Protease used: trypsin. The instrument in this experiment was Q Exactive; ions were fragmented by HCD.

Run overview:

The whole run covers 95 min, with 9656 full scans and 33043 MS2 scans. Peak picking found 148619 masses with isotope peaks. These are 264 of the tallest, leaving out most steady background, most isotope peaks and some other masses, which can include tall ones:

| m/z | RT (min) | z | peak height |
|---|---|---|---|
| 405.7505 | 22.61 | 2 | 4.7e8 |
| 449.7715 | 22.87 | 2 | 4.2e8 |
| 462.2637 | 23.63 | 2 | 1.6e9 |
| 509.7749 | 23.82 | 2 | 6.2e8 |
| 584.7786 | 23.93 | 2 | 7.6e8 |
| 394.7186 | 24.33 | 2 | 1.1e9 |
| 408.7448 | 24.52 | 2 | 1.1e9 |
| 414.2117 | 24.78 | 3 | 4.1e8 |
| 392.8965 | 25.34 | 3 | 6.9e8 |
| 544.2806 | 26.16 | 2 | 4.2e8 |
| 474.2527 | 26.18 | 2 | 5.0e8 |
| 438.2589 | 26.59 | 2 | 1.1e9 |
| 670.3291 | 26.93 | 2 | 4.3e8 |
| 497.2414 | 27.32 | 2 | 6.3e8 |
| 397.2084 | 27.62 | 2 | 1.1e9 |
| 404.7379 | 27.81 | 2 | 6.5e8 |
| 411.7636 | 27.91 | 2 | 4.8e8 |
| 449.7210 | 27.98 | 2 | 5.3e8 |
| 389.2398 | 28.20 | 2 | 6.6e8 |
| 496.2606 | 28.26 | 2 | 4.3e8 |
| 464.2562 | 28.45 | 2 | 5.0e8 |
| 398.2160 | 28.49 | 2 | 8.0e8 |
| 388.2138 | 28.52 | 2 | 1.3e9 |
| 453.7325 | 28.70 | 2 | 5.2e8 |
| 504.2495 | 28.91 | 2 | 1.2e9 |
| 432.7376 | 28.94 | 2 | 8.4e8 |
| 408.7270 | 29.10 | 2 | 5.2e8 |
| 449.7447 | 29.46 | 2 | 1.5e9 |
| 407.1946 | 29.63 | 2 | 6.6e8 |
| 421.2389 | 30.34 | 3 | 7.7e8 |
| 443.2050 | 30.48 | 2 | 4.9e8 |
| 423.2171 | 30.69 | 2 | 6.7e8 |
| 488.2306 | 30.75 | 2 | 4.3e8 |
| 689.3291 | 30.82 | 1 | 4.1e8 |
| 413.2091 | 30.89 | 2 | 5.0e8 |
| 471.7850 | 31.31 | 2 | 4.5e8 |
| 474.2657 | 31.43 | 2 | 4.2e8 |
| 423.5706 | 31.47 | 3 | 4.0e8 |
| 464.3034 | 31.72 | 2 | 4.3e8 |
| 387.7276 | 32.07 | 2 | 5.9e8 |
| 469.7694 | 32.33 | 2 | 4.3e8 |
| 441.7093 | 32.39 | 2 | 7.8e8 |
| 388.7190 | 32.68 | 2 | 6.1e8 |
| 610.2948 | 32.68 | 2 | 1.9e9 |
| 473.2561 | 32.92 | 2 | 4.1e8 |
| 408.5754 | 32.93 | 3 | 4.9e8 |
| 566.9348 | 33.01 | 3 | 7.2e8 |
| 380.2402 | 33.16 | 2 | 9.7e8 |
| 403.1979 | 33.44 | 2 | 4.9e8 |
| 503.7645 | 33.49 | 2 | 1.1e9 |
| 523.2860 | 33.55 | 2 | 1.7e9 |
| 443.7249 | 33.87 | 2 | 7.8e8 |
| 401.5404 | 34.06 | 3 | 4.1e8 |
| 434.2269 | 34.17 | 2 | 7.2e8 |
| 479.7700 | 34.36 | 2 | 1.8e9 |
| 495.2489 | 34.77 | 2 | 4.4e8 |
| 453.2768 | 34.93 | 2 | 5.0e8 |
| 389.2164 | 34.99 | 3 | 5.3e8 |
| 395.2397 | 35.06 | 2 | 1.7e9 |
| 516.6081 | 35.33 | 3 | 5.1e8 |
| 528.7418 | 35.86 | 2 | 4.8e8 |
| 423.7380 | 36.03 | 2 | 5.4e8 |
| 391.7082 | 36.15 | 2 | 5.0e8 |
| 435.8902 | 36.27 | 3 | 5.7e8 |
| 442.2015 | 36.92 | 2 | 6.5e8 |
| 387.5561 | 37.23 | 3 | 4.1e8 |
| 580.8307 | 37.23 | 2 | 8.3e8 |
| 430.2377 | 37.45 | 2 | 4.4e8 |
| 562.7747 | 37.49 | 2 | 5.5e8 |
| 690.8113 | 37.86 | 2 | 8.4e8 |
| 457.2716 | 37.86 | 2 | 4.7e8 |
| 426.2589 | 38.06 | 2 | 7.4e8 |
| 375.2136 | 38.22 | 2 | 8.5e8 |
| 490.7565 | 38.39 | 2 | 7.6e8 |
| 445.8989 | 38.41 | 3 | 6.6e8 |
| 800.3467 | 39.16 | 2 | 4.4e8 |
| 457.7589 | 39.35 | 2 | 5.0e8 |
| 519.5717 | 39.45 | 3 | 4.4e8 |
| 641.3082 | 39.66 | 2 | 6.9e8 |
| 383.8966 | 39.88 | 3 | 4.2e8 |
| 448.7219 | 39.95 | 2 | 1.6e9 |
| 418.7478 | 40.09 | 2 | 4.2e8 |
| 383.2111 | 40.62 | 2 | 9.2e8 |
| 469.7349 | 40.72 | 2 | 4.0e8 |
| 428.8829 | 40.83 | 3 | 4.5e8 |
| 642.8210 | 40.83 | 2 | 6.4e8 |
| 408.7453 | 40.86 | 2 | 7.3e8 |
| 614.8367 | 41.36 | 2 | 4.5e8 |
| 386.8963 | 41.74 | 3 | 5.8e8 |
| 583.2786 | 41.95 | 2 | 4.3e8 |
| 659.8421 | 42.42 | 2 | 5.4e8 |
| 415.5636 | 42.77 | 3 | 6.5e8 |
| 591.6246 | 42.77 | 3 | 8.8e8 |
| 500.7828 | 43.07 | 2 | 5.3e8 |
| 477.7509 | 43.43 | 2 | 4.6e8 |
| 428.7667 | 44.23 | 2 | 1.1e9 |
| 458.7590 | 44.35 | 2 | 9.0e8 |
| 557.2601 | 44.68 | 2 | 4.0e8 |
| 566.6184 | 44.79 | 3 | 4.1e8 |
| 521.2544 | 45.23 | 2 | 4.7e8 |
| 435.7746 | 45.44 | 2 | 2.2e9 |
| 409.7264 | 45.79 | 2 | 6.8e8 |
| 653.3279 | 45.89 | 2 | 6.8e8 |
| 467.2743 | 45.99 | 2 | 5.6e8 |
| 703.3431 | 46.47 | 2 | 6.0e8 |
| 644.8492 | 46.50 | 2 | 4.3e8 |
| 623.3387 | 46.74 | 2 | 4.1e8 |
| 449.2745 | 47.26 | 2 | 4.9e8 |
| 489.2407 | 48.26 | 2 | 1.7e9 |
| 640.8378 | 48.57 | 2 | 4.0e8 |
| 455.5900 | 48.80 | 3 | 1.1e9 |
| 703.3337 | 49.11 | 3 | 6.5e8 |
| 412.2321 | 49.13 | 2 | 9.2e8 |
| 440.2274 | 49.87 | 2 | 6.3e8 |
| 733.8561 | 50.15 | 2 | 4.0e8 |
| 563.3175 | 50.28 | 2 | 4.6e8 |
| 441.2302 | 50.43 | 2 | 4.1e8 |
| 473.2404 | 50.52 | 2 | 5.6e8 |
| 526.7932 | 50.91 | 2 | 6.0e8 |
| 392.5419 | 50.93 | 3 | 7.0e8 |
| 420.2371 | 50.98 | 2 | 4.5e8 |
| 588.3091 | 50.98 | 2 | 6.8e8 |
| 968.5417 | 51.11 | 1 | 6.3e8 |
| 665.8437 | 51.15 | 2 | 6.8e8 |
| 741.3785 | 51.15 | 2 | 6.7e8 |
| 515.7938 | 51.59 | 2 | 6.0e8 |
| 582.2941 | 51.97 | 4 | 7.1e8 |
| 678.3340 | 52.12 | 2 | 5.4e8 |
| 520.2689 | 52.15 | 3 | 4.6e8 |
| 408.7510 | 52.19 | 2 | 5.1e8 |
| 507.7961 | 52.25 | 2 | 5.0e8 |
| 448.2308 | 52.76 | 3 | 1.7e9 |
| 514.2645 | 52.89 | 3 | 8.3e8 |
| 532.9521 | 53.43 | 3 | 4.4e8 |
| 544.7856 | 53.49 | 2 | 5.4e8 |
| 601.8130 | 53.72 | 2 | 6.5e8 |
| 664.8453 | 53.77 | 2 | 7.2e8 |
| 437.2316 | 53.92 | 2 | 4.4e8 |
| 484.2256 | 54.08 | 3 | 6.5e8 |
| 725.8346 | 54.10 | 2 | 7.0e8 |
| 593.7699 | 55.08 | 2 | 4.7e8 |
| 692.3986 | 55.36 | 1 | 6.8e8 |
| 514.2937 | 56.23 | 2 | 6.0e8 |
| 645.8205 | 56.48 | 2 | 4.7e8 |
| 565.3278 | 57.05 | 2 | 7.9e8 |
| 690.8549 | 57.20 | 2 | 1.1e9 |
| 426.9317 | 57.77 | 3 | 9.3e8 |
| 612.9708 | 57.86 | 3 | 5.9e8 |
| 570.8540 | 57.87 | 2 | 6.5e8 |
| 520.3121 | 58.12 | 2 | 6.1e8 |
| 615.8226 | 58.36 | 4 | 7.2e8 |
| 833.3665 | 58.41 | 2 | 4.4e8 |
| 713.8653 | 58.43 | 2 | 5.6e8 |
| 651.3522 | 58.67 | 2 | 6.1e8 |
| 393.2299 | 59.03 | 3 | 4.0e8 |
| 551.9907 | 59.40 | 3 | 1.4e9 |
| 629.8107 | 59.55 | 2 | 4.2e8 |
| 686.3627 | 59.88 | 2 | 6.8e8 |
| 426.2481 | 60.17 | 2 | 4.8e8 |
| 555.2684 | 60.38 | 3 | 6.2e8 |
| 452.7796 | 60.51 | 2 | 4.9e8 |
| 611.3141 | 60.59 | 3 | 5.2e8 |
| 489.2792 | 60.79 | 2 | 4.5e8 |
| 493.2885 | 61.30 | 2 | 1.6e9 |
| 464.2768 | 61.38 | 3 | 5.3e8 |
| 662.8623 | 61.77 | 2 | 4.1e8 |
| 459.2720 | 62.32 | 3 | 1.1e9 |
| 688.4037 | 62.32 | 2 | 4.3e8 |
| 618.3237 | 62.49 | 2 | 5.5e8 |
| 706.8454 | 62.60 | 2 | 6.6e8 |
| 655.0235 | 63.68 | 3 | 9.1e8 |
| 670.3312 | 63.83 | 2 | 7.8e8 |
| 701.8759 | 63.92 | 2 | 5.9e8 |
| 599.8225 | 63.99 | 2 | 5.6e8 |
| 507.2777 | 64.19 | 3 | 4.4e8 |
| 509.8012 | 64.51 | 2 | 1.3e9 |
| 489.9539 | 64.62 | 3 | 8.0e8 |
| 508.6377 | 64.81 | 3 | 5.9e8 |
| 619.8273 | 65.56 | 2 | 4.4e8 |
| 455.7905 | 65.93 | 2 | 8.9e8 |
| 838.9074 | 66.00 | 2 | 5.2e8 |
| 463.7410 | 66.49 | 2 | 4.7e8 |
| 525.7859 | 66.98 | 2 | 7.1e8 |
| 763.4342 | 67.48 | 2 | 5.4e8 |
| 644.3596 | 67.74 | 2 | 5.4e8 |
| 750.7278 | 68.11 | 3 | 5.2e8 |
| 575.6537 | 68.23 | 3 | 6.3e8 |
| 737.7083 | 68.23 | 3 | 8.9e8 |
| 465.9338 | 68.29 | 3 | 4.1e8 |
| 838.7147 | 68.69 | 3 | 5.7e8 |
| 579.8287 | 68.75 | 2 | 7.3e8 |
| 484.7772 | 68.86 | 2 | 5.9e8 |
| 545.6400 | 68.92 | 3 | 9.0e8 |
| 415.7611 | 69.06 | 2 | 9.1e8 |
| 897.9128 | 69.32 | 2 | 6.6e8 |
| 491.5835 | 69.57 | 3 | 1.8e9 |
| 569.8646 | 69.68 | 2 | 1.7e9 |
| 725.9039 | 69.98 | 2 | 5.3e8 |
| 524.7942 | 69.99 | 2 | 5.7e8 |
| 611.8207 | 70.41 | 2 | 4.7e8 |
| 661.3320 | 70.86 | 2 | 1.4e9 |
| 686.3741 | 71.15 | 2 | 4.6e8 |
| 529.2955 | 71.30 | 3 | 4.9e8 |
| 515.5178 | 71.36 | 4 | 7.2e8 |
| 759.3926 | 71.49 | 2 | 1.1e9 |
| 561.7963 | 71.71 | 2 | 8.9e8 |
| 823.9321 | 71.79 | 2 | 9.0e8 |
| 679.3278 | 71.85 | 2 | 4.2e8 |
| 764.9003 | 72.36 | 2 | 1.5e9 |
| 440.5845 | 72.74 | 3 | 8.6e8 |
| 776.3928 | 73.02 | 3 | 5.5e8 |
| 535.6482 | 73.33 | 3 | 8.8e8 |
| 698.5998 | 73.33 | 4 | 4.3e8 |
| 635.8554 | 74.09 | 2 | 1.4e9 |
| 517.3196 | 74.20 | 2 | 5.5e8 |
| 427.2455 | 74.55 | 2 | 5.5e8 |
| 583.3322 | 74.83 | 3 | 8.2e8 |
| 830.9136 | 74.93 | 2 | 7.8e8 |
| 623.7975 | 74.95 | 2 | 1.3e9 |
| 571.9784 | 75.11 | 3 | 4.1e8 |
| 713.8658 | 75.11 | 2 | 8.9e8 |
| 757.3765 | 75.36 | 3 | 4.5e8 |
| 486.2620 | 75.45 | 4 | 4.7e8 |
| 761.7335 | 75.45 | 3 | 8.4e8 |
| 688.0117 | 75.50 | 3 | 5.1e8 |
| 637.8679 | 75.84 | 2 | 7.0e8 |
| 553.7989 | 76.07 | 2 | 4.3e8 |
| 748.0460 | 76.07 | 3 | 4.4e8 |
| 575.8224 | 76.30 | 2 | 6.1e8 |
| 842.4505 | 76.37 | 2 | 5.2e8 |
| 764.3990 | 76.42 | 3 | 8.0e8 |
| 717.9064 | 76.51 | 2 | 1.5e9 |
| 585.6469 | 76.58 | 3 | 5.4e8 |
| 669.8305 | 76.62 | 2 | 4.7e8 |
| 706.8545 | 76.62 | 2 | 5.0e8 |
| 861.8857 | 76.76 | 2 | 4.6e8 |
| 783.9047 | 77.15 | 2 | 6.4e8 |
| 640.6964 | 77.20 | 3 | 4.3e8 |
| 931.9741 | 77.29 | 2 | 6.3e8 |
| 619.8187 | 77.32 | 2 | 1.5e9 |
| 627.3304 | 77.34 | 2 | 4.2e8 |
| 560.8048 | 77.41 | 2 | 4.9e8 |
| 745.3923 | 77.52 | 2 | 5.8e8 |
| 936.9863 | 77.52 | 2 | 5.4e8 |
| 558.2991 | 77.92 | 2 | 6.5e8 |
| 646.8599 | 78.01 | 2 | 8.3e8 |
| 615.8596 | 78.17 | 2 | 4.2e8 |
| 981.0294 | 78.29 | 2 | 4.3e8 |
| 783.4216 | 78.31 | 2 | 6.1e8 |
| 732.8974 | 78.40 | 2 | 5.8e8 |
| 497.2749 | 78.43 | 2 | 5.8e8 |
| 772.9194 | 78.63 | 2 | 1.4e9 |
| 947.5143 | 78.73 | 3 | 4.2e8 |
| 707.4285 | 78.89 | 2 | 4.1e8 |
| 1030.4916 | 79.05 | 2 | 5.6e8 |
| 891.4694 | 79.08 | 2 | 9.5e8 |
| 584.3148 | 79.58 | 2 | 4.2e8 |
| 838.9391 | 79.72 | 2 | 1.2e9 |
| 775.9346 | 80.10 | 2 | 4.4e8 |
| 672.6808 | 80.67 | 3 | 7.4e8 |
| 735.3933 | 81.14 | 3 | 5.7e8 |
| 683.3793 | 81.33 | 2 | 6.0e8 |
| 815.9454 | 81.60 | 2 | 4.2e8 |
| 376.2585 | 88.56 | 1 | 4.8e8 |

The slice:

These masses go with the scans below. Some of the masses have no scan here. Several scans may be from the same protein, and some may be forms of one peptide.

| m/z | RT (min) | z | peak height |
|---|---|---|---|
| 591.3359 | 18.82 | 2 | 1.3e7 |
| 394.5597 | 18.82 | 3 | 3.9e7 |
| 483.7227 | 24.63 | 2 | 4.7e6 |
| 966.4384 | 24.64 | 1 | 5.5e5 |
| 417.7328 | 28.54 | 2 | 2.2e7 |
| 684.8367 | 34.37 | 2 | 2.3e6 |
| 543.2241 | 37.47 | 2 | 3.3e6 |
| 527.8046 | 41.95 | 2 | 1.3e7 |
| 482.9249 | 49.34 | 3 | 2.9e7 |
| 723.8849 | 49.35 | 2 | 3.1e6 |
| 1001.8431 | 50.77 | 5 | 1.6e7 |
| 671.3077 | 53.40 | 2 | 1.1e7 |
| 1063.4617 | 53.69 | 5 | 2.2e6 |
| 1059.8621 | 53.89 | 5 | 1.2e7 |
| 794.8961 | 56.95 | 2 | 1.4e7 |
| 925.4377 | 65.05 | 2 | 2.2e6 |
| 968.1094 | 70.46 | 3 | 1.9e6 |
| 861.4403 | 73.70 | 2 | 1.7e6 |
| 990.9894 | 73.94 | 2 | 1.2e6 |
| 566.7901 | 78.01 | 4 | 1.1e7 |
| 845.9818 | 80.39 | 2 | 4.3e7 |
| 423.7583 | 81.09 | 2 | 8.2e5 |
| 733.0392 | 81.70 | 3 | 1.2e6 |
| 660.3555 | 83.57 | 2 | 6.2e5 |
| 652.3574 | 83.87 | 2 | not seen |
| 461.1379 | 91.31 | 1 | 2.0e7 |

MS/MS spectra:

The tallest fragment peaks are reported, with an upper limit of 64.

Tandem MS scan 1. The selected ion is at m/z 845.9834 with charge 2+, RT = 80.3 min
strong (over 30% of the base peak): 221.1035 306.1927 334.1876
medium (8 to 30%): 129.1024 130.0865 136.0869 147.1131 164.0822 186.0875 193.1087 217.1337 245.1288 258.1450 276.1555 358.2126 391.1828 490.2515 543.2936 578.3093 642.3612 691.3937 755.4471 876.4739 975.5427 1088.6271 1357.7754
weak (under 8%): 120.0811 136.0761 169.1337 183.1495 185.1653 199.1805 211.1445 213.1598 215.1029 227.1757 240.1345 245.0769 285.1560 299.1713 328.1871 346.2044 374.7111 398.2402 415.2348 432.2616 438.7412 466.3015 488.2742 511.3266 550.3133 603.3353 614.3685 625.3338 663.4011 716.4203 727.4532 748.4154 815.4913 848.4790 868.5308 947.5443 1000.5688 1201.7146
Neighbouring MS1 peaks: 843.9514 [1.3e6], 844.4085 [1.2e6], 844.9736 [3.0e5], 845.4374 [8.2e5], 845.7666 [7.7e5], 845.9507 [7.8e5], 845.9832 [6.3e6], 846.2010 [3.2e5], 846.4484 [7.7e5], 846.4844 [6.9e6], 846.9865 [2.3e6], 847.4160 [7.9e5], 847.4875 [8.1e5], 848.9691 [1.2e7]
Best hit: (+26.02)-HGIPFLGQVLLVDEK
Estimated confidence: strong
Matched peaks: 120.0811 imm F | 129.1024 y1-H2O | 130.0865 y1-NH3 | 136.0869 a1 | 147.1131 y1 | 164.0822 b1 | 183.1495 int(IP-CO) | 185.1653 int(VL-CO) | 186.0875 int(GQ) | 193.1087 a2 | 199.1805 int(LL-CO) | 211.1445 int(IP) | 213.1598 int(VL) | 215.1029 int(VD) | 217.1337 int(PF-CO) | 221.1035 b2 | 227.1757 int(LL) | 245.0769 int(DE) | 245.1288 int(PF) | 258.1450 y2-H2O | 276.1555 y2 | 285.1560 int(GQV) | 299.1713 int(LGQ) | 306.1927 a3 | 328.1871 int(LVD) | 334.1876 b3 | 358.2126 int(IPF) | 374.7111 b7++ | 391.1828 y3 | 398.2402 int(LGQV) | 415.2348 int(GIPF) | 438.7412 b8++ | 488.2742 b9++ | 490.2515 y4 | 543.2936 int(PFLGQ) | 550.3133 a5 | 578.3093 b5 | 603.3353 y5 | 642.3612 int(PFLGQV) | 663.4011 a6 | 691.3937 b6 | 716.4203 y6 | 748.4154 b7 | 815.4913 y7 | 848.4790 a8 | 876.4739 b8 | 947.5443 a9 | 975.5427 b9 | 1000.5688 y9 | 1088.6271 b10 | 1201.7146 b11 | 1357.7754 y12

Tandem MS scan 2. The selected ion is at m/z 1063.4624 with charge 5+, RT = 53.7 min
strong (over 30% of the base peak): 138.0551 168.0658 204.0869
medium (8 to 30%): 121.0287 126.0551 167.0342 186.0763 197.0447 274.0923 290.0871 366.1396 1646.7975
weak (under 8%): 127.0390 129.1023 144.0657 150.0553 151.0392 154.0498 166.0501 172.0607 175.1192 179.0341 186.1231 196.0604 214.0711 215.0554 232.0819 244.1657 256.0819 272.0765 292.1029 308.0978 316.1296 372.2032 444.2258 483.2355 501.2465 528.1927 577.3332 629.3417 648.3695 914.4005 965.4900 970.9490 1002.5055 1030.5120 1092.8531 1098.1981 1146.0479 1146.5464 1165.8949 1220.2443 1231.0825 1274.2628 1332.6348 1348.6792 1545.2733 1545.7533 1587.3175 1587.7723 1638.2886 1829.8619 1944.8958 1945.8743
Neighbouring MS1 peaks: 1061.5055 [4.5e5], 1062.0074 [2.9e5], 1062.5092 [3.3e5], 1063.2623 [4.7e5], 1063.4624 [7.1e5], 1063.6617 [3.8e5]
Best hit: GKWEKPFEPENTKEEDFHVNATTTVR, glycosylated (about 2223 Da of glycan, composition uncertain), taking the precursor as the M+1 isotope peak
Estimated confidence: strong
Matched peaks: 138.0551 HexNAc fragment | 144.0657 HexNAc fragment | 168.0658 HexNAc-2H2O | 175.1192 y1 | 186.0763 HexNAc-H2O | 186.1231 b2 | 204.0869 HexNAc | 316.1296 int(WE) | 366.1396 HexHexNAc | 372.2032 b3 | 444.2258 int(KWE) | 483.2355 b4-H2O | 501.2465 b4 | 528.1927 Hex2HexNAc | 577.3332 y5 | 629.3417 b5 | 648.3695 y6 | 1002.5055 b8 | 1030.5120 Y0+++ | 1098.1981 Y1+++ | 1165.8949 Y2+++ | 1231.0825 y21++ | 1646.7975 y14 | 1829.8619 b15 | 1944.8958 b16

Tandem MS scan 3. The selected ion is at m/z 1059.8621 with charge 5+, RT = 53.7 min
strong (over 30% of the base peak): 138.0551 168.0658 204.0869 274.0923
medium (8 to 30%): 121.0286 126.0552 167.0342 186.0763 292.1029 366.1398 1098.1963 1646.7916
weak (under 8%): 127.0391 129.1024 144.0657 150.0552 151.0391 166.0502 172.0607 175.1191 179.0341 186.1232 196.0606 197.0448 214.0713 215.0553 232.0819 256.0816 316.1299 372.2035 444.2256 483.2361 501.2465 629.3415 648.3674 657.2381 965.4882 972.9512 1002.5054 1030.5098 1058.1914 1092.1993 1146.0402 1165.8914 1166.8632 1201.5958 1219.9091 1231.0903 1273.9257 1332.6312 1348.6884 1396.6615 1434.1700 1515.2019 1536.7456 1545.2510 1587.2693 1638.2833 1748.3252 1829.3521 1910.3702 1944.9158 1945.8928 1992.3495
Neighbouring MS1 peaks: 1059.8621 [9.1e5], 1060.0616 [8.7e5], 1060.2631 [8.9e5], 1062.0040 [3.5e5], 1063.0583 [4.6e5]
Best hit: GKWEKPFEPENTKEEDFHVN(+2204.77)ATTTVR with an M+1 precursor
Estimated confidence: strong
Matched peaks: 138.0551 HexNAc fragment | 144.0657 HexNAc fragment | 168.0658 HexNAc-2H2O | 175.1191 y1 | 186.0763 HexNAc-H2O | 186.1232 b2 | 204.0869 HexNAc | 274.0923 NeuAc-H2O | 292.1029 NeuAc | 316.1299 int(WE) | 366.1398 HexHexNAc | 372.2035 b3 | 444.2256 int(KWE) | 483.2361 b4-H2O | 501.2465 b4 | 629.3415 b5 | 648.3674 y6 | 657.2381 HexHexNAcNeuAc | 972.9512 b16++ | 1002.5054 b8 | 1030.5098 Y0+++ | 1098.1963 Y1+++ | 1165.8914 Y2+++ | 1219.9091 Y3+++ | 1231.0903 y21++ | 1273.9257 Y4+++ | 1545.2510 Y0++ | 1748.3252 Y2++ | 1829.3521 Y3++ | 1910.3702 Y4++ | 1944.9158 b16

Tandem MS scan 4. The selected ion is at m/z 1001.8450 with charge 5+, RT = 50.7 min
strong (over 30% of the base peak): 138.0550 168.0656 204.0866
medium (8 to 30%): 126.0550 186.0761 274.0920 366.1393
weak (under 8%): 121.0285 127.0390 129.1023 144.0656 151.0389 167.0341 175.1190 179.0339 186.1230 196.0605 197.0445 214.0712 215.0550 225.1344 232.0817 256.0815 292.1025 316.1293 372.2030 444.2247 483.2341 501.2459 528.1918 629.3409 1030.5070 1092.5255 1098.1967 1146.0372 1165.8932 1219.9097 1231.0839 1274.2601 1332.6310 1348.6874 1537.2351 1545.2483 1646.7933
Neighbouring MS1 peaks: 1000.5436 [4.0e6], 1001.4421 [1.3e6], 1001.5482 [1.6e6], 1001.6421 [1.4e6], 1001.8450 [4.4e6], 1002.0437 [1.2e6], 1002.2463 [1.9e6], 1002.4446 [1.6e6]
Best hit: GKWEKPFEPENTKEEDFHVN(+1913.68)ATTTVR with an M+2 precursor
Estimated confidence: strong
Matched peaks: 138.0550 HexNAc fragment | 144.0656 HexNAc fragment | 168.0656 HexNAc-2H2O | 175.1190 y1 | 186.0761 HexNAc-H2O | 186.1230 b2 | 204.0866 HexNAc | 274.0920 NeuAc-H2O | 292.1025 NeuAc | 316.1293 int(WE) | 366.1393 HexHexNAc | 372.2030 b3 | 444.2247 int(KWE) | 483.2341 b4-H2O | 501.2459 b4 | 528.1918 Hex2HexNAc | 629.3409 b5 | 1030.5070 Y0+++ | 1098.1967 Y1+++ | 1165.8932 Y2+++ | 1219.9097 Y3+++ | 1231.0839 y21++ | 1545.2483 Y0++

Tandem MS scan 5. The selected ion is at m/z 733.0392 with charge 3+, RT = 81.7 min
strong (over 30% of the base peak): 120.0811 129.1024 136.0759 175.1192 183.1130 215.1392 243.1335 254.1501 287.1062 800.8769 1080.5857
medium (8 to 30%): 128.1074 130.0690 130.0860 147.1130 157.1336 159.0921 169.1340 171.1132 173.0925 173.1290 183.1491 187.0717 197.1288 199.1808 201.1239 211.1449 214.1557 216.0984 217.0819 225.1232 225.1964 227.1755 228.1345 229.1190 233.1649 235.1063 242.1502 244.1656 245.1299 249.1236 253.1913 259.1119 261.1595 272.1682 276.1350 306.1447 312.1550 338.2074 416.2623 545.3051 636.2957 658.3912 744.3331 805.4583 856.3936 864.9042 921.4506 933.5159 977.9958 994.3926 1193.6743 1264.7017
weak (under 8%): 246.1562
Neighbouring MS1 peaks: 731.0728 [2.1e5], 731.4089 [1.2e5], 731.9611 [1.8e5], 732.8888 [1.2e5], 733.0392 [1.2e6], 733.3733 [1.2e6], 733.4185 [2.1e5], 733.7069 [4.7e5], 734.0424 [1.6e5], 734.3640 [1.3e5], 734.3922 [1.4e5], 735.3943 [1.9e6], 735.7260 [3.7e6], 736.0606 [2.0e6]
Best hit: ELLLQLSEFLC(+57.02)EEFRN(+0.98)R
Estimated confidence: strong
Matched peaks: 120.0811 imm F | 175.1192 y1 | 215.1392 a2 | 225.1232 b2-H2O | 243.1335 b2 | 338.2074 b3-H2O | 636.2957 y9++ | 744.3331 y11++ | 800.8769 y12++ | 856.3936 y13-NH3++ | 864.9042 y13++ | 921.4506 y14++ | 977.9958 y15++

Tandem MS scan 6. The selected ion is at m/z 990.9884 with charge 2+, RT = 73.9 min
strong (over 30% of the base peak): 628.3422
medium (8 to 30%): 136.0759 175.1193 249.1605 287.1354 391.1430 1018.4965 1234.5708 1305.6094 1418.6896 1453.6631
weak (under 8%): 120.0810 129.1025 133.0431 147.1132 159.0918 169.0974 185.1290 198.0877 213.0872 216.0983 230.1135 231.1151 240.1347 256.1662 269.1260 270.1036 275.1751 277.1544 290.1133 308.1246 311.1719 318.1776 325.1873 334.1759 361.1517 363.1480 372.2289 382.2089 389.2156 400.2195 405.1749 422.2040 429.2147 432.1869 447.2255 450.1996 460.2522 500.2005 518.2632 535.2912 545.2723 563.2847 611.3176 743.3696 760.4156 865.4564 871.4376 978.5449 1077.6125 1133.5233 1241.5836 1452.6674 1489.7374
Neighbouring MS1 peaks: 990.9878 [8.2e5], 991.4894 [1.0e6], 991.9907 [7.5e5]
Best hit: LYGSAAIATDFQDPAAAE(+14.02)R
Estimated confidence: strong
Matched peaks: 120.0810 imm F | 136.0759 imm Y | 169.0974 int(PA) | 175.1193 y1 | 185.1290 int(AI) | 198.0877 int(GSA-H2O) | 213.0872 int(DP) | 216.0983 int(GSA) | 230.1135 int(SAA) | 240.1347 int(PAA) | 249.1605 a2 | 256.1662 int(AAI) | 277.1544 b2 | 287.1354 int(GSAA) | 290.1133 int(YGS-H2O) | 308.1246 int(YGS) | 311.1719 int(PAAA) | 318.1776 y2 | 334.1759 b3 | 389.2156 y3 | 460.2522 y4 | 535.2912 a6 | 545.2723 b6-H2O | 563.2847 b6 | 611.3176 y6-NH3 | 628.3422 y6 | 743.3696 y7 | 1018.4965 y9 | 1133.5233 y10 | 1234.5708 y11 | 1305.6094 y12 | 1418.6896 y13 | 1489.7374 y14

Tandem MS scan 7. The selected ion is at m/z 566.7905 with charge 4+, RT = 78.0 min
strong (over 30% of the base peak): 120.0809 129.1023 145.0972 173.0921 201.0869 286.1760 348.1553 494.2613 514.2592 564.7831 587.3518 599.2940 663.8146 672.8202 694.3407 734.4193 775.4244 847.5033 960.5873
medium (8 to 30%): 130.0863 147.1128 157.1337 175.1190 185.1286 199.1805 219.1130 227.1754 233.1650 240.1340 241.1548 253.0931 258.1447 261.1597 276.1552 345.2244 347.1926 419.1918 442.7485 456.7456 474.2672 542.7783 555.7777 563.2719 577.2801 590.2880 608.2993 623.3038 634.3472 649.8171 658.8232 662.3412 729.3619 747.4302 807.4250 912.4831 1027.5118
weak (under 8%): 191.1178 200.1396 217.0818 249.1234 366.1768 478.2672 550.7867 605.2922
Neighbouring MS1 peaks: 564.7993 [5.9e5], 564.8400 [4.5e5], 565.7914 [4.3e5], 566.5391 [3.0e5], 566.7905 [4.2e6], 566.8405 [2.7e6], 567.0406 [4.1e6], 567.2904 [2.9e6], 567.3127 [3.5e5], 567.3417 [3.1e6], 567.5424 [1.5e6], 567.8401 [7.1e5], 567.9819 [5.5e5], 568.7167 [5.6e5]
Best hit: RYGWVLHDTSELIAEFAEK
Estimated confidence: very strong
Matched peaks: 120.0809 imm F | 129.1023 y1-H2O | 130.0863 y1-NH3 | 147.1128 y1 | 157.1337 int(IA-CO) | 173.0921 int(AE-CO) | 185.1286 int(IA) | 191.1178 int(FA-CO) | 199.1805 int(LI-CO) | 201.0869 int(AE) | 217.0818 int(DT) | 219.1130 int(FA) | 227.1754 int(LI) | 253.0931 int(HD) | 258.1447 y2-H2O | 276.1552 y2 | 347.1926 y3 | 348.1553 int(AEF) | 366.1768 int(LHD) | 419.1918 int(AEFA) | 456.7456 b7++ | 494.2613 y4 | 514.2592 b8++ | 555.7777 b9-H2O++ | 563.2719 b4 | 564.7831 b9++ | 599.2940 b10-H2O++ | 605.2922 y5-H2O | 608.2993 b10++ | 623.3038 y5 | 634.3472 a5 | 662.3412 b5 | 663.8146 b11-H2O++ | 672.8202 b11++ | 694.3407 y6 | 729.3619 b12++ | 747.4302 a6 | 775.4244 b6 | 807.4250 y7 | 912.4831 b7 | 1027.5118 b8

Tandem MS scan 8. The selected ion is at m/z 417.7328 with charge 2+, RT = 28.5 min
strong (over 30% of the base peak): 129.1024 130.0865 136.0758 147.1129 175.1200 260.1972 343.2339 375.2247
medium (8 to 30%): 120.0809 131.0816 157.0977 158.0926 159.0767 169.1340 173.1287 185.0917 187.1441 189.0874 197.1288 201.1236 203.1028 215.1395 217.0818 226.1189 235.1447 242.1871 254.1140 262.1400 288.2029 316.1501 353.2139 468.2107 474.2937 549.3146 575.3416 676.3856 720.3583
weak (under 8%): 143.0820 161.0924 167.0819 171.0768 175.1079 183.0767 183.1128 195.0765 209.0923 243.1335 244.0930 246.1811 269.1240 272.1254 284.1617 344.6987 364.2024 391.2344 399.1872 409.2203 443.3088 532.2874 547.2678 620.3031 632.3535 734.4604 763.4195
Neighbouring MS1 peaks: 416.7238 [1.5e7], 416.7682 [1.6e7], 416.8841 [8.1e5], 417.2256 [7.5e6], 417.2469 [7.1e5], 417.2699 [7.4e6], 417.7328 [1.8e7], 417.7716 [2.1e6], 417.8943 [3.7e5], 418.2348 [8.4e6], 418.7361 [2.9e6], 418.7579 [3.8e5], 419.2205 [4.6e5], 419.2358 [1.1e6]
Best hit: ASTTVDLK
Estimated confidence: very strong
Matched peaks: 129.1024 y1-H2O | 130.0865 y1-NH3 | 131.0816 a2 | 147.1129 y1 | 159.0767 b2 | 242.1871 y2-H2O | 260.1972 y2 | 316.1501 int(TVD) | 375.2247 y3 | 409.2203 precursor-NH3++ | 474.2937 y4 | 575.3416 y5 | 676.3856 y6 | 763.4195 y7

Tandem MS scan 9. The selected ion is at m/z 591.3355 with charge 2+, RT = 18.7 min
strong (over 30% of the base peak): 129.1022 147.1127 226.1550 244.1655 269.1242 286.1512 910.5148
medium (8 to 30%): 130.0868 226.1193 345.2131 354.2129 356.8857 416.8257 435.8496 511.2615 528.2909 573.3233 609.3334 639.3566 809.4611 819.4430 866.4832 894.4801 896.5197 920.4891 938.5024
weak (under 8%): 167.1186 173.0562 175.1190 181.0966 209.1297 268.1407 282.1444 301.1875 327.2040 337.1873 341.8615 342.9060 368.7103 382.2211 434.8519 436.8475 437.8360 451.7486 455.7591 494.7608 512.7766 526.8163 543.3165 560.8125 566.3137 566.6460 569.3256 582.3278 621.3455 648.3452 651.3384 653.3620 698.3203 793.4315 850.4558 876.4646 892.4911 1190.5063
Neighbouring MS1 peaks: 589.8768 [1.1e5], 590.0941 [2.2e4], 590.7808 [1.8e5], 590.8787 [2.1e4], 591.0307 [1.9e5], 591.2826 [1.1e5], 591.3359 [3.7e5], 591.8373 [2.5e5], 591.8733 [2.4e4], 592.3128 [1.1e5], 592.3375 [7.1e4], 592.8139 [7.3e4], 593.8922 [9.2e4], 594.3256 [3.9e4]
Best hit: ERPQKPTTPK
Estimated confidence: very strong
Matched peaks: 129.1022 y1-H2O | 130.0868 y1-NH3 | 147.1127 y1 | 226.1193 int(PQ) | 226.1550 y2-H2O | 244.1655 y2 | 268.1407 b2-H2O | 269.1242 b2-NH3 | 286.1512 b2 | 327.2040 y3-H2O | 345.2131 y3 | 354.2129 int(PQK) | 368.7103 b6++ | 382.2211 int(RPQ) | 511.2615 b4 | 526.8163 y9++ | 543.3165 y5 | 582.3278 precursor-H2O++ | 621.3455 b5-H2O | 639.3566 b5 | 653.3620 int(PQKPTT) | 819.4430 b7-H2O | 896.5197 y8 | 910.5148 a8 | 920.4891 b8-H2O | 938.5024 b8

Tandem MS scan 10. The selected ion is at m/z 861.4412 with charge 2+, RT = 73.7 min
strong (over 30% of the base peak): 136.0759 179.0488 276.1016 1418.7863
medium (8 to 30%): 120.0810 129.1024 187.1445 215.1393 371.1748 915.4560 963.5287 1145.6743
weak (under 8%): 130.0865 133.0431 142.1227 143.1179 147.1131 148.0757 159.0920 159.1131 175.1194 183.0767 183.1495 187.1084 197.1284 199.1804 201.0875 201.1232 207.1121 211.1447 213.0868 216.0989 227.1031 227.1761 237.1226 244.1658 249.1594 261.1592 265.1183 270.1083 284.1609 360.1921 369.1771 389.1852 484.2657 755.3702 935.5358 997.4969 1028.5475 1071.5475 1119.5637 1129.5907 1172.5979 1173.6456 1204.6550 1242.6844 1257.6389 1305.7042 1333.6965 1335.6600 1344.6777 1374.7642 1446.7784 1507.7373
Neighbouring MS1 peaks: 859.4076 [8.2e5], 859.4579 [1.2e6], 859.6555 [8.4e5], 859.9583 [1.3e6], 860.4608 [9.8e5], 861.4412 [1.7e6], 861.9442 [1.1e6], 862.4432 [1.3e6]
Best hit: LTYSQTLRPIC(+57.02)LPC(+57.02)
Estimated confidence: very strong
Matched peaks: 133.0431 imm C(cam) | 136.0759 imm Y | 179.0488 y1 | 183.1495 int(PI-CO) | 187.1445 a2 | 197.1284 b2-H2O | 211.1447 int(PI) | 215.1393 b2 | 216.0989 int(SQ) | 237.1226 int(TY-CO) | 265.1183 int(TY) | 276.1016 y2 | 360.1921 b3-H2O | 371.1748 y3-H2O | 389.1852 y3 | 915.4560 y7 | 935.5358 a8 | 963.5287 b8 | 1028.5475 y8 | 1129.5907 y9 | 1257.6389 y10 | 1305.7042 a11 | 1333.6965 b11 | 1344.6777 y11 | 1418.7863 a12 | 1446.7784 b12 | 1507.7373 y12

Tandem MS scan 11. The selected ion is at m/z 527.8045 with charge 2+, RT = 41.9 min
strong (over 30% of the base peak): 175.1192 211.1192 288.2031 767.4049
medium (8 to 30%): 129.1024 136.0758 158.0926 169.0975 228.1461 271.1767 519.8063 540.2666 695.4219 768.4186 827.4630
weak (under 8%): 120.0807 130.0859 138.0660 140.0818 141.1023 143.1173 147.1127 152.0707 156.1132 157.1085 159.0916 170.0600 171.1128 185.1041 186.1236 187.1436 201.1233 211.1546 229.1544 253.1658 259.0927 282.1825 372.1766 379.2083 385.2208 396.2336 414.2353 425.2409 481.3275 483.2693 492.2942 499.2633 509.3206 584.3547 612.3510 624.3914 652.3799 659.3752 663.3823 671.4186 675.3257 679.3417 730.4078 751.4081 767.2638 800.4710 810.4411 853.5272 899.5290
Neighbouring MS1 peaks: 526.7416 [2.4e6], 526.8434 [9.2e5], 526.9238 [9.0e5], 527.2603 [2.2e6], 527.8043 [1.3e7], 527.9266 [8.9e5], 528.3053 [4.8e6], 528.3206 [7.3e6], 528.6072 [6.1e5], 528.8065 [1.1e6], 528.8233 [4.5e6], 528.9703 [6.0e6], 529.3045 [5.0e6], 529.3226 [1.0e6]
Best hit: APRALEEIR
Estimated confidence: strong
Matched peaks: 141.1023 a2 | 157.1085 y1-H2O | 158.0926 y1-NH3 | 169.0975 b2 | 175.1192 y1 | 228.1461 int(RA) | 259.0927 int(EE) | 271.1767 y2-NH3 | 288.2031 y2 | 372.1766 int(LEE) | 379.2083 b4-NH3 | 396.2336 b4 | 481.3275 a5 | 509.3206 b5 | 659.3752 y5 | 730.4078 y6 | 767.4049 b7

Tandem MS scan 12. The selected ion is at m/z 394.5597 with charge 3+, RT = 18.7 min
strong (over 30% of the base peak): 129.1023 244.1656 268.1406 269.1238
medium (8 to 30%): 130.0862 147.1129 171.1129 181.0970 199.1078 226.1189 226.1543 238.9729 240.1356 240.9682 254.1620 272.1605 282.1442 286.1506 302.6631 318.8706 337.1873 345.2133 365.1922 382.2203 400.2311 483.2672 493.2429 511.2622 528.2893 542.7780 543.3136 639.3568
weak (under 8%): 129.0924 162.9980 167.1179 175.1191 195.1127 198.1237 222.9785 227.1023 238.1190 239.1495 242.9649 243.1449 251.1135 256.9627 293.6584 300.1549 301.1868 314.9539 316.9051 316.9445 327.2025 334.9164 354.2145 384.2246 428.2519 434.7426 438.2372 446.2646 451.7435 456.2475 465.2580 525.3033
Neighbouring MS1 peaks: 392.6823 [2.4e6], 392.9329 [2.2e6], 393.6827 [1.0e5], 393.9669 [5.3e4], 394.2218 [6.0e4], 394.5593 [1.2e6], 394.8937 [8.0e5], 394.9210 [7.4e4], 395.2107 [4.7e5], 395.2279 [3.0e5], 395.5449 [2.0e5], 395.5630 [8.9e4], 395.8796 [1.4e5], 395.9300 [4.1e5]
Same neutral mass as scan 9, in a different charge state and at about the same time. Shared peaks include scan 9's b2, b4, b5, y1, y2, y3 and y5.
Best hit: ERPQKPTTPK
Estimated confidence: very strong
Matched peaks: 129.1023 y1-H2O | 130.0862 y1-NH3 | 147.1129 y1 | 171.1129 int(PT-CO) | 181.0970 int(PT-H2O) | 198.1237 int(PQ-CO) | 199.1078 int(PT) | 226.1189 int(PQ) | 226.1543 y2-H2O | 244.1656 y2 | 254.1620 int(RP) | 268.1406 b2-H2O | 269.1238 b2-NH3 | 272.1605 y5++ | 282.1442 int(PTT-H2O) | 286.1506 b2 | 300.1549 int(PTT) | 327.2025 y3-H2O | 345.2133 y3 | 354.2145 int(PQK) | 365.1922 b3-H2O | 382.2203 int(RPQ) | 428.2519 y4-H2O | 446.2646 y4 | 483.2672 a4 | 511.2622 b4 | 525.3033 y5-H2O | 543.3136 y5 | 639.3568 b5

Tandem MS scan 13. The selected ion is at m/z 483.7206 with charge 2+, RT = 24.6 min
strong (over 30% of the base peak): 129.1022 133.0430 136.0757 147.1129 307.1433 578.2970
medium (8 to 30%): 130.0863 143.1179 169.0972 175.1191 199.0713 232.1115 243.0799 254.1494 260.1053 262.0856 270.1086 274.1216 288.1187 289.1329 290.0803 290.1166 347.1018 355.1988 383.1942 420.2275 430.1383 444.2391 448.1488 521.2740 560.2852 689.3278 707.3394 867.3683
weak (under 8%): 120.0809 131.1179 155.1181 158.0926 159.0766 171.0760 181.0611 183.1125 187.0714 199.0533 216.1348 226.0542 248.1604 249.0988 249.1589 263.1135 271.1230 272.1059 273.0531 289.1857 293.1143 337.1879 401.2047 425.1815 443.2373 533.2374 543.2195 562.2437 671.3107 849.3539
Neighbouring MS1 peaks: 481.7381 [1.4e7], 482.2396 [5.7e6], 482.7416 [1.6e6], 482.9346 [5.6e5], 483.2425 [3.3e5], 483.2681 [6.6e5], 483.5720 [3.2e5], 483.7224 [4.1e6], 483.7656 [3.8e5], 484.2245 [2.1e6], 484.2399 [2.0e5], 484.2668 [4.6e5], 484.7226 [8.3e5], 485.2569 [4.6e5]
Best hit: VC(+57.02)EGTLC(+57.02)K
Estimated confidence: strong
Matched peaks: 129.1022 y1-H2O | 130.0863 y1-NH3 | 133.0430 imm C(cam) | 147.1129 y1 | 159.0766 int(GT) | 187.0714 int(EG) | 232.1115 a2 | 260.1053 b2 | 262.0856 int(C(+57.02)E-CO) | 270.1086 int(EGT-H2O) | 274.1216 int(LC(+57.02)) | 288.1187 int(EGT) | 289.1329 y2-H2O | 290.0803 int(C(+57.02)E) | 290.1166 y2-NH3 | 307.1433 y2 | 347.1018 int(C(+57.02)EG) | 401.2047 int(EGTL) | 420.2275 y3 | 425.1815 y7-H2O++ | 448.1488 int(C(+57.02)EGT) | 521.2740 y4 | 560.2852 y5-H2O | 578.2970 y5 | 689.3278 y6-H2O | 707.3394 y6 | 849.3539 y7-H2O | 867.3683 y7

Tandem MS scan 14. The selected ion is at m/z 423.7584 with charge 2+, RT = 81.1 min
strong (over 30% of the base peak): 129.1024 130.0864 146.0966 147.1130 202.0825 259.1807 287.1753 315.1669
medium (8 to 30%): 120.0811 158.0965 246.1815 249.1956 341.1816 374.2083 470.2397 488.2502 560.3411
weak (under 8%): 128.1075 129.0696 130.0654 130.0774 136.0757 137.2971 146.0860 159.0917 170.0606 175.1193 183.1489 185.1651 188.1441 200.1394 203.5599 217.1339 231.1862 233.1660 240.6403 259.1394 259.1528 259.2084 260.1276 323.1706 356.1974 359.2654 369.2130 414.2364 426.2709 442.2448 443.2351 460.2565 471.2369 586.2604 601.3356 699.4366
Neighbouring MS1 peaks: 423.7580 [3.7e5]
Best hit: (+26.02)-FLSNLVK
Estimated confidence: strong
Matched peaks: 120.0811 imm F | 129.1024 y1-H2O | 130.0864 y1-NH3 | 146.0966 a1 | 147.1130 y1 | 202.0825 int(SN) | 246.1815 y2 | 259.1807 a2 | 287.1753 b2 | 315.1669 int(LSN) | 356.1974 b3-H2O | 359.2654 y3 | 374.2083 b3 | 414.2364 int(SNLV) | 460.2565 a4 | 470.2397 b4-H2O | 488.2502 b4 | 560.3411 y5 | 601.3356 b5

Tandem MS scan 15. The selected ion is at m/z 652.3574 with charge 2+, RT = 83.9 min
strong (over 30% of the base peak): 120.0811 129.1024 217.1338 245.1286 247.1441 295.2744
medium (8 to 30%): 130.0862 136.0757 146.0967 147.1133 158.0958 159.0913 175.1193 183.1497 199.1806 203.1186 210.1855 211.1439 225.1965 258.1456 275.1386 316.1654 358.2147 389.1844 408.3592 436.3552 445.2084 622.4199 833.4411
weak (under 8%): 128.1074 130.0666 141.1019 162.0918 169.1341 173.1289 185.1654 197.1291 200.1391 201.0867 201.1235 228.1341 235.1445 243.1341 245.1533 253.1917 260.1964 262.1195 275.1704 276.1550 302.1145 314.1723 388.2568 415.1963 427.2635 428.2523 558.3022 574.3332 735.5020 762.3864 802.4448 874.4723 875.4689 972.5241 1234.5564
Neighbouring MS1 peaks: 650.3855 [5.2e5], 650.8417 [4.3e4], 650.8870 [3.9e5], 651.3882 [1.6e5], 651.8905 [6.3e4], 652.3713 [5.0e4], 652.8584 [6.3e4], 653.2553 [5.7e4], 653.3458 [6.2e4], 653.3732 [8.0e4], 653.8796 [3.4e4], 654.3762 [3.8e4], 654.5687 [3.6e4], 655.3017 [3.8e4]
Best hit: (+26.02)-TFNILDWIQK
Estimated confidence: strong
Matched peaks: 120.0811 imm F | 129.1024 y1-H2O | 130.0862 y1-NH3 | 147.1133 y1 | 159.0913 imm W | 247.1441 a2 | 258.1456 y2-NH3 | 275.1386 b2 | 275.1704 y2 | 388.2568 y3 | 389.1844 b3 | 415.1963 int(LDW) | 574.3332 y4 | 802.4448 y6

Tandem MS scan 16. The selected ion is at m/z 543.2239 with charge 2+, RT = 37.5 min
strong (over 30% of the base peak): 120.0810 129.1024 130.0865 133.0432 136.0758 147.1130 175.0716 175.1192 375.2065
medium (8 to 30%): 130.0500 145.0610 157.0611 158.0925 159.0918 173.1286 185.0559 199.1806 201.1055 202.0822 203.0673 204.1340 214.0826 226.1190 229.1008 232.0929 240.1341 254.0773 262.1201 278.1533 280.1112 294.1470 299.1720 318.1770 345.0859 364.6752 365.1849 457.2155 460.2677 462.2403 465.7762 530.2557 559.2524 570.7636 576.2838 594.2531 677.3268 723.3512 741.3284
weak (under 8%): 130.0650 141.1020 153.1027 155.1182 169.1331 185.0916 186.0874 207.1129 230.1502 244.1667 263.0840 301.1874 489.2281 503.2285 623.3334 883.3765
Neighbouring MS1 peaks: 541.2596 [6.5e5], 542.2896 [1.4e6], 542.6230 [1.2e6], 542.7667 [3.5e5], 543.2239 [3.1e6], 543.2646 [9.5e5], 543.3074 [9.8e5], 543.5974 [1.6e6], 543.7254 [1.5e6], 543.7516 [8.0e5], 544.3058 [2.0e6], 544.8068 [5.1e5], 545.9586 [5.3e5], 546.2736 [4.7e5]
Best hit: DSC(+57.02)FNSPMK
Estimated confidence: very strong
Matched peaks: 120.0810 imm F | 129.1024 y1-H2O | 130.0865 y1-NH3 | 133.0432 imm C(cam) | 147.1130 y1 | 175.0716 a2 | 185.0559 b2-H2O | 203.0673 b2 | 278.1533 y2 | 345.0859 b3-H2O | 375.2065 y3 | 462.2403 y4 | 559.2524 y5-NH3 | 576.2838 y5 | 723.3512 y6 | 883.3765 y7

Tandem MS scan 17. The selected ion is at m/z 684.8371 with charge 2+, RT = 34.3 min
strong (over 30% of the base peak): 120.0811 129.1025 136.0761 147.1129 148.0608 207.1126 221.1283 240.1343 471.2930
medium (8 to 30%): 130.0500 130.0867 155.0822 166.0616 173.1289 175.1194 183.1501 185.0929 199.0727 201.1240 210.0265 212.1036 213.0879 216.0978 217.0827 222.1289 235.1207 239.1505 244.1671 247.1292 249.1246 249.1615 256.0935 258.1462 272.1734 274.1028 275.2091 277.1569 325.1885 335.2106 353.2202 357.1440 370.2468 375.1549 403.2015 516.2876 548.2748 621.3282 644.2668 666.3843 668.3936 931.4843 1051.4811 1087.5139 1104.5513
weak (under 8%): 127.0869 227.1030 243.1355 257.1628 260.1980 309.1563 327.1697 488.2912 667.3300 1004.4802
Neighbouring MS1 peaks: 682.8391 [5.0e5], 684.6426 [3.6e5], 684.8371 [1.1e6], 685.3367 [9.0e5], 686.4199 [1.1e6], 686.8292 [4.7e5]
Best hit: QKLYSQTGDTVE
Estimated confidence: moderate
Matched peaks: 130.0500 y1-H2O | 136.0761 imm Y | 148.0608 y1 | 239.1505 b2-H2O | 240.1343 b2-NH3 | 247.1292 y2 | 256.0935 int(TGD-H2O) | 257.1628 b2 | 274.1028 int(TGD) | 353.2202 b3-NH3 | 370.2468 b3 | 516.2876 b4-NH3 | 1004.4802 b9-NH3 | 1104.5513 b10-H2O

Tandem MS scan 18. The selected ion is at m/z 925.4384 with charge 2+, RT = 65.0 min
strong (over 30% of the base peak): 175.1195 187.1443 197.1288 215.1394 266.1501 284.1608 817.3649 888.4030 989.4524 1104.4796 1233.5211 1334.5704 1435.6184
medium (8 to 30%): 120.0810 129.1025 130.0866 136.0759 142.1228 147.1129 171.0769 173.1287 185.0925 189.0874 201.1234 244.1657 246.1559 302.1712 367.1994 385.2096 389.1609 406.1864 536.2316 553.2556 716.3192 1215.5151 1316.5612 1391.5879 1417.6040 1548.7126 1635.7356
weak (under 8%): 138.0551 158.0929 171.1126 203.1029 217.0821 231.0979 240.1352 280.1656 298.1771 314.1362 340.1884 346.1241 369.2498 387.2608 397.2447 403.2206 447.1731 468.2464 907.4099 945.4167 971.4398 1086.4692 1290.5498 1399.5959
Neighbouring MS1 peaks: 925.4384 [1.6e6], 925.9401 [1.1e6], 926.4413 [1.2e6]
Best hit: ITSLTTEDTATYFC(+57.02)AR
Estimated confidence: moderate
Matched peaks: 120.0810 imm F | 136.0759 imm Y | 158.0929 y1-NH3 | 171.0769 int(TS-H2O) | 173.1287 int(SL-CO) | 175.1195 y1 | 185.0925 int(TT-H2O) | 187.1443 a2 | 189.0874 int(TS) | 197.1288 b2-H2O | 201.1234 int(SL) | 203.1029 int(TT) | 215.1394 b2 | 217.0821 int(DT) | 231.0979 int(TE) | 246.1559 y2 | 284.1608 b3-H2O | 302.1712 b3 | 346.1241 int(TED) | 389.1609 y3-NH3 | 397.2447 b4-H2O | 403.2206 int(TSLT) | 406.1864 y3 | 447.1731 int(TTED) | 536.2316 y4-NH3 | 553.2556 y4 | 716.3192 y5 | 817.3649 y6 | 888.4030 y7 | 971.4398 y8-H2O | 989.4524 y8 | 1086.4692 y9-H2O | 1104.4796 y9 | 1215.5151 y10-H2O | 1233.5211 y10 | 1316.5612 y11-H2O | 1334.5704 y11 | 1417.6040 y12-H2O | 1435.6184 y12 | 1548.7126 y13 | 1635.7356 y14

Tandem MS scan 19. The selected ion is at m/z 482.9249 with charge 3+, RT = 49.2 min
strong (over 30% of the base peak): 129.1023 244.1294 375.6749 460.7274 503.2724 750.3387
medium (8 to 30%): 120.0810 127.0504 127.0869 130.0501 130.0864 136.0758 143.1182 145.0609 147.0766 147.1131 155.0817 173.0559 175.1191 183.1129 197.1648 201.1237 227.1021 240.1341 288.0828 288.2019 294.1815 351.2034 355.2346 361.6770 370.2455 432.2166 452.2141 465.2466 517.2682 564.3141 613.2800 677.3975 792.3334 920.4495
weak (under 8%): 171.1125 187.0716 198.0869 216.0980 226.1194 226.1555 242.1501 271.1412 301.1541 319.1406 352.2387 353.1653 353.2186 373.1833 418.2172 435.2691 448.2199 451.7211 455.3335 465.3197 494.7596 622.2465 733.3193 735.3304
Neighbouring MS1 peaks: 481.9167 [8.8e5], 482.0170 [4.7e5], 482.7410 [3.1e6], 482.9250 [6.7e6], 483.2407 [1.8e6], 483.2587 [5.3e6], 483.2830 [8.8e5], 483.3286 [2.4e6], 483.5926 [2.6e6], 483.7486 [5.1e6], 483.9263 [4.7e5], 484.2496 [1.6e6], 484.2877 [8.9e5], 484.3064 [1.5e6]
Best hit: KPEEEHLGILGPQ
Estimated confidence: very strong
Matched peaks: 130.0501 y1-NH3 | 147.0766 y1 | 226.1194 y2-H2O | 226.1555 b2 | 227.1021 y2-NH3 | 244.1294 y2 | 301.1541 y3 | 375.6749 b6++ | 432.2166 b7++ | 451.7211 b8-H2O++ | 452.2141 b8-NH3++ | 460.7274 b8++ | 517.2682 b9++ | 613.2800 b5 | 622.2465 int(PEEEH) | 733.3193 b6-NH3 | 735.3304 int(PEEEHL) | 750.3387 b6 | 920.4495 b8

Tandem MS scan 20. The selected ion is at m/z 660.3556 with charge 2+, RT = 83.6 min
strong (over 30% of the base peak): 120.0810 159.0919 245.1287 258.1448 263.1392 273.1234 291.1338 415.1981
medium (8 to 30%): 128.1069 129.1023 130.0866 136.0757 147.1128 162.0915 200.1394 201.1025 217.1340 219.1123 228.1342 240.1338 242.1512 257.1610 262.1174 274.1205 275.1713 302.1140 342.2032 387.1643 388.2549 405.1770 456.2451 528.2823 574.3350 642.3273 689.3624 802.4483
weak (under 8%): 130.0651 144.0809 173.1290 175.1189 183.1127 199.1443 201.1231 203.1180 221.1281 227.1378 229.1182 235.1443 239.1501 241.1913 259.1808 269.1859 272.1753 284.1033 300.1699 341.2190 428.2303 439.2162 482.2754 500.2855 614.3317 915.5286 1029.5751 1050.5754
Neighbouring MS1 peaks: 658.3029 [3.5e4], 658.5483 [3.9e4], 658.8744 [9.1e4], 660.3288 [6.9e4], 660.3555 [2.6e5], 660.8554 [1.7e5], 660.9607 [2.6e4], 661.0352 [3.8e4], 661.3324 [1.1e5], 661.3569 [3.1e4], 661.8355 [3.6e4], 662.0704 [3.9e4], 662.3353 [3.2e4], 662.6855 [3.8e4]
Relative to scan 15, the neutral mass is about 16.00 Da heavier. The peaks in common include that scan's y1, y2, y3, y4 and y6. Moved by the same mass: scan 15's b2 to 291.1338, b3 to 405.1770.
Best hit: (+42.01)-TFNILDWIQK
Estimated confidence: strong
Matched peaks: 120.0810 imm F | 129.1023 y1-H2O | 130.0866 y1-NH3 | 147.1128 y1 | 159.0919 imm W | 200.1394 int(NI-CO) | 201.1231 int(LD-CO) | 228.1342 int(NI) | 229.1182 int(LD) | 242.1512 int(IQ) | 257.1610 y2-H2O | 258.1448 y2-NH3 | 262.1174 int(FN) | 263.1392 a2 | 272.1753 int(WI-CO) | 273.1234 b2-H2O | 274.1205 int(DW-CO) | 275.1713 y2 | 291.1338 b2 | 300.1699 int(WI) | 302.1140 int(DW) | 341.2190 int(NIL) | 342.2032 int(ILD) | 387.1643 b3-H2O | 388.2549 y3 | 405.1770 b3 | 415.1981 int(LDW) | 428.2303 int(WIQ) | 456.2451 int(NILD) | 528.2823 int(ILDW) | 574.3350 y4 | 689.3624 y5 | 802.4483 y6 | 915.5286 y7 | 1029.5751 y8

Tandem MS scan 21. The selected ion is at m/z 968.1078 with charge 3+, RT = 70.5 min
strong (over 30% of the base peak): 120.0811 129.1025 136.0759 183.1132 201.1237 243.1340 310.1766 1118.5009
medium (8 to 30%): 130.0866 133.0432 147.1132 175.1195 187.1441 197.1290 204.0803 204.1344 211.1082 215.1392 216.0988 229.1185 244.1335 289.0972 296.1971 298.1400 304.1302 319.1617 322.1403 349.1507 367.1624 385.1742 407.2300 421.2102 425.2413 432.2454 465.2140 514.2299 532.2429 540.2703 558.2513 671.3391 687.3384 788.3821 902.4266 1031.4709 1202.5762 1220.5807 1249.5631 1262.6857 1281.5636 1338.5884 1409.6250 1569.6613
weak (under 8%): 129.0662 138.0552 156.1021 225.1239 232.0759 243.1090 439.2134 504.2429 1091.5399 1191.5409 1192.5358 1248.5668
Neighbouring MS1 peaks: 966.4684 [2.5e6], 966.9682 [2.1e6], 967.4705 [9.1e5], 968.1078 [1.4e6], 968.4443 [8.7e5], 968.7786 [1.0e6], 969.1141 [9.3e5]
Best hit: EVSSFIDKGQELC(+57.02)AGYSENTFTEYK
Estimated confidence: very strong
Matched peaks: 120.0811 imm F | 129.0662 int(AG) | 129.1025 y1-H2O | 130.0866 y1-NH3 | 133.0432 imm C(cam) | 136.0759 imm Y | 147.1132 y1 | 201.1237 a2 | 204.0803 int(C(+57.02)A-CO) | 211.1082 b2-H2O | 215.1392 int(EL-CO) | 216.0988 int(NT) | 225.1239 int(EL-H2O) | 229.1185 b2 | 232.0759 int(C(+57.02)A) | 243.1340 int(EL) | 289.0972 int(C(+57.02)AG) | 298.1400 b3-H2O | 304.1302 int(SSF-H2O) | 310.1766 y2 | 322.1403 int(SSF) | 385.1742 b4-H2O | 421.2102 y3-H2O | 532.2429 b5-H2O | 540.2703 y4 | 687.3384 y5 | 788.3821 y6 | 902.4266 y7 | 1031.4709 y8 | 1091.5399 b10 | 1118.5009 y9 | 1202.5762 b11-H2O | 1220.5807 b11 | 1281.5636 y10 | 1338.5884 y11 | 1409.6250 y12 | 1569.6613 y13

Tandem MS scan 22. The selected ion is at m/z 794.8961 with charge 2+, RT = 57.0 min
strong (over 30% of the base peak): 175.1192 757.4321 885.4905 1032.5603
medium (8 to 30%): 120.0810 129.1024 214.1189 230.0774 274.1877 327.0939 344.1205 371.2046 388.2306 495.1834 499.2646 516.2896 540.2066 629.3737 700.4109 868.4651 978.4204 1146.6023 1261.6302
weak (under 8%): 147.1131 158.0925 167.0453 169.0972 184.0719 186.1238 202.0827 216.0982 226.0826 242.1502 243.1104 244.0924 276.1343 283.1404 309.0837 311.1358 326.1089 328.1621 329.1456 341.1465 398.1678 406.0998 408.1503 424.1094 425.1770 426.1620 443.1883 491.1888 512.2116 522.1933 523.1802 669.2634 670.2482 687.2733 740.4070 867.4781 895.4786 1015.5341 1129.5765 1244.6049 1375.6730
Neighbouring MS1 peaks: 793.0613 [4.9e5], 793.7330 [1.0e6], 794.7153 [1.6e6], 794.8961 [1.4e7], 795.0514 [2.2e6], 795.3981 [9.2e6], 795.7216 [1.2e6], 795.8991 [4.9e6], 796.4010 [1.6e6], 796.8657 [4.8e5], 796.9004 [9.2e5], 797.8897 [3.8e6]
Best hit: GGVNDNFQGALQNVR
Estimated confidence: very strong
Matched peaks: 120.0810 imm F | 158.0925 y1-NH3 | 175.1192 y1 | 186.1238 a3 | 202.0827 int(ND-CO) | 214.1189 b3 | 230.0774 int(ND) | 242.1502 int(LQ) | 243.1104 int(QN) | 274.1877 y2 | 276.1343 int(FQ) | 311.1358 b4-NH3 | 328.1621 b4 | 329.1456 int(VND) | 344.1205 int(NDN) | 371.2046 y3-NH3 | 388.2306 y3 | 425.1770 b5-H2O | 426.1620 b5-NH3 | 443.1883 b5 | 491.1888 int(NDNF) | 499.2646 y4-NH3 | 516.2896 y4 | 540.2066 b6-NH3 | 629.3737 y5 | 687.2733 b7-NH3 | 700.4109 y6 | 740.4070 y7-NH3 | 757.4321 y7 | 868.4651 y8-NH3 | 885.4905 y8 | 1015.5341 y9-NH3 | 1032.5603 y9 | 1129.5765 y10-NH3 | 1146.6023 y10 | 1244.6049 y11-NH3 | 1261.6302 y11 | 1375.6730 y12

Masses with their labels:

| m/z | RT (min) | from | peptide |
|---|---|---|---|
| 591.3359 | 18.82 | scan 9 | ERPQKPTTPK |
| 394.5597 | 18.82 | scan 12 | ERPQKPTTPK |
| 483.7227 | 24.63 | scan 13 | VC(+57.02)EGTLC(+57.02)K |
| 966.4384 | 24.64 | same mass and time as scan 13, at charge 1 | VC(+57.02)EGTLC(+57.02)K |
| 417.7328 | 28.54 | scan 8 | ASTTVDLK |
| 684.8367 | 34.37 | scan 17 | QKLYSQTGDTVE (uncertain) |
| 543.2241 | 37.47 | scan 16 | DSC(+57.02)FNSPMK |
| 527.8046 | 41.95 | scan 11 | APRALEEIR |
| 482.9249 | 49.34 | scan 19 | KPEEEHLGILGPQ |
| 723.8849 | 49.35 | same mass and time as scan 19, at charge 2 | KPEEEHLGILGPQ |
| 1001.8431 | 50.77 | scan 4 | GKWEKPFEPENTKEEDFHVN(+1913.68)ATTTVR with an M+2 precursor |
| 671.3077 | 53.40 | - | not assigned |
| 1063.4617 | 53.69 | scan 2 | GKWEKPFEPENTKEEDFHVNATTTVR, glycosylated (about 2223 Da of glycan, composition uncertain), taking the precursor as the M+1 isotope peak |
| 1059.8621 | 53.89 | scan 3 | GKWEKPFEPENTKEEDFHVN(+2204.77)ATTTVR with an M+1 precursor |
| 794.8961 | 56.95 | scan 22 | GGVNDNFQGALQNVR |
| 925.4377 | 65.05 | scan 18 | ITSLTTEDTATYFC(+57.02)AR (uncertain) |
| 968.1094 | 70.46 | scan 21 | EVSSFIDKGQELC(+57.02)AGYSENTFTEYK |
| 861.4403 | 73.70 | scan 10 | LTYSQTLRPIC(+57.02)LPC(+57.02) |
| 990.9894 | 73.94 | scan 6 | LYGSAAIATDFQDPAAAE(+14.02)R |
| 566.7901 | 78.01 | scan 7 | RYGWVLHDTSELIAEFAEK |
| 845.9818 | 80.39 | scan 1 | (+26.02)-HGIPFLGQVLLVDEK |
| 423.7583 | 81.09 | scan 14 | (+26.02)-FLSNLVK |
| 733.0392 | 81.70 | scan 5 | ELLLQLSEFLC(+57.02)EEFRN(+0.98)R |
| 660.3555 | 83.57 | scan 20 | (+42.01)-TFNILDWIQK |
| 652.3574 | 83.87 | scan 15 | (+26.02)-TFNILDWIQK |
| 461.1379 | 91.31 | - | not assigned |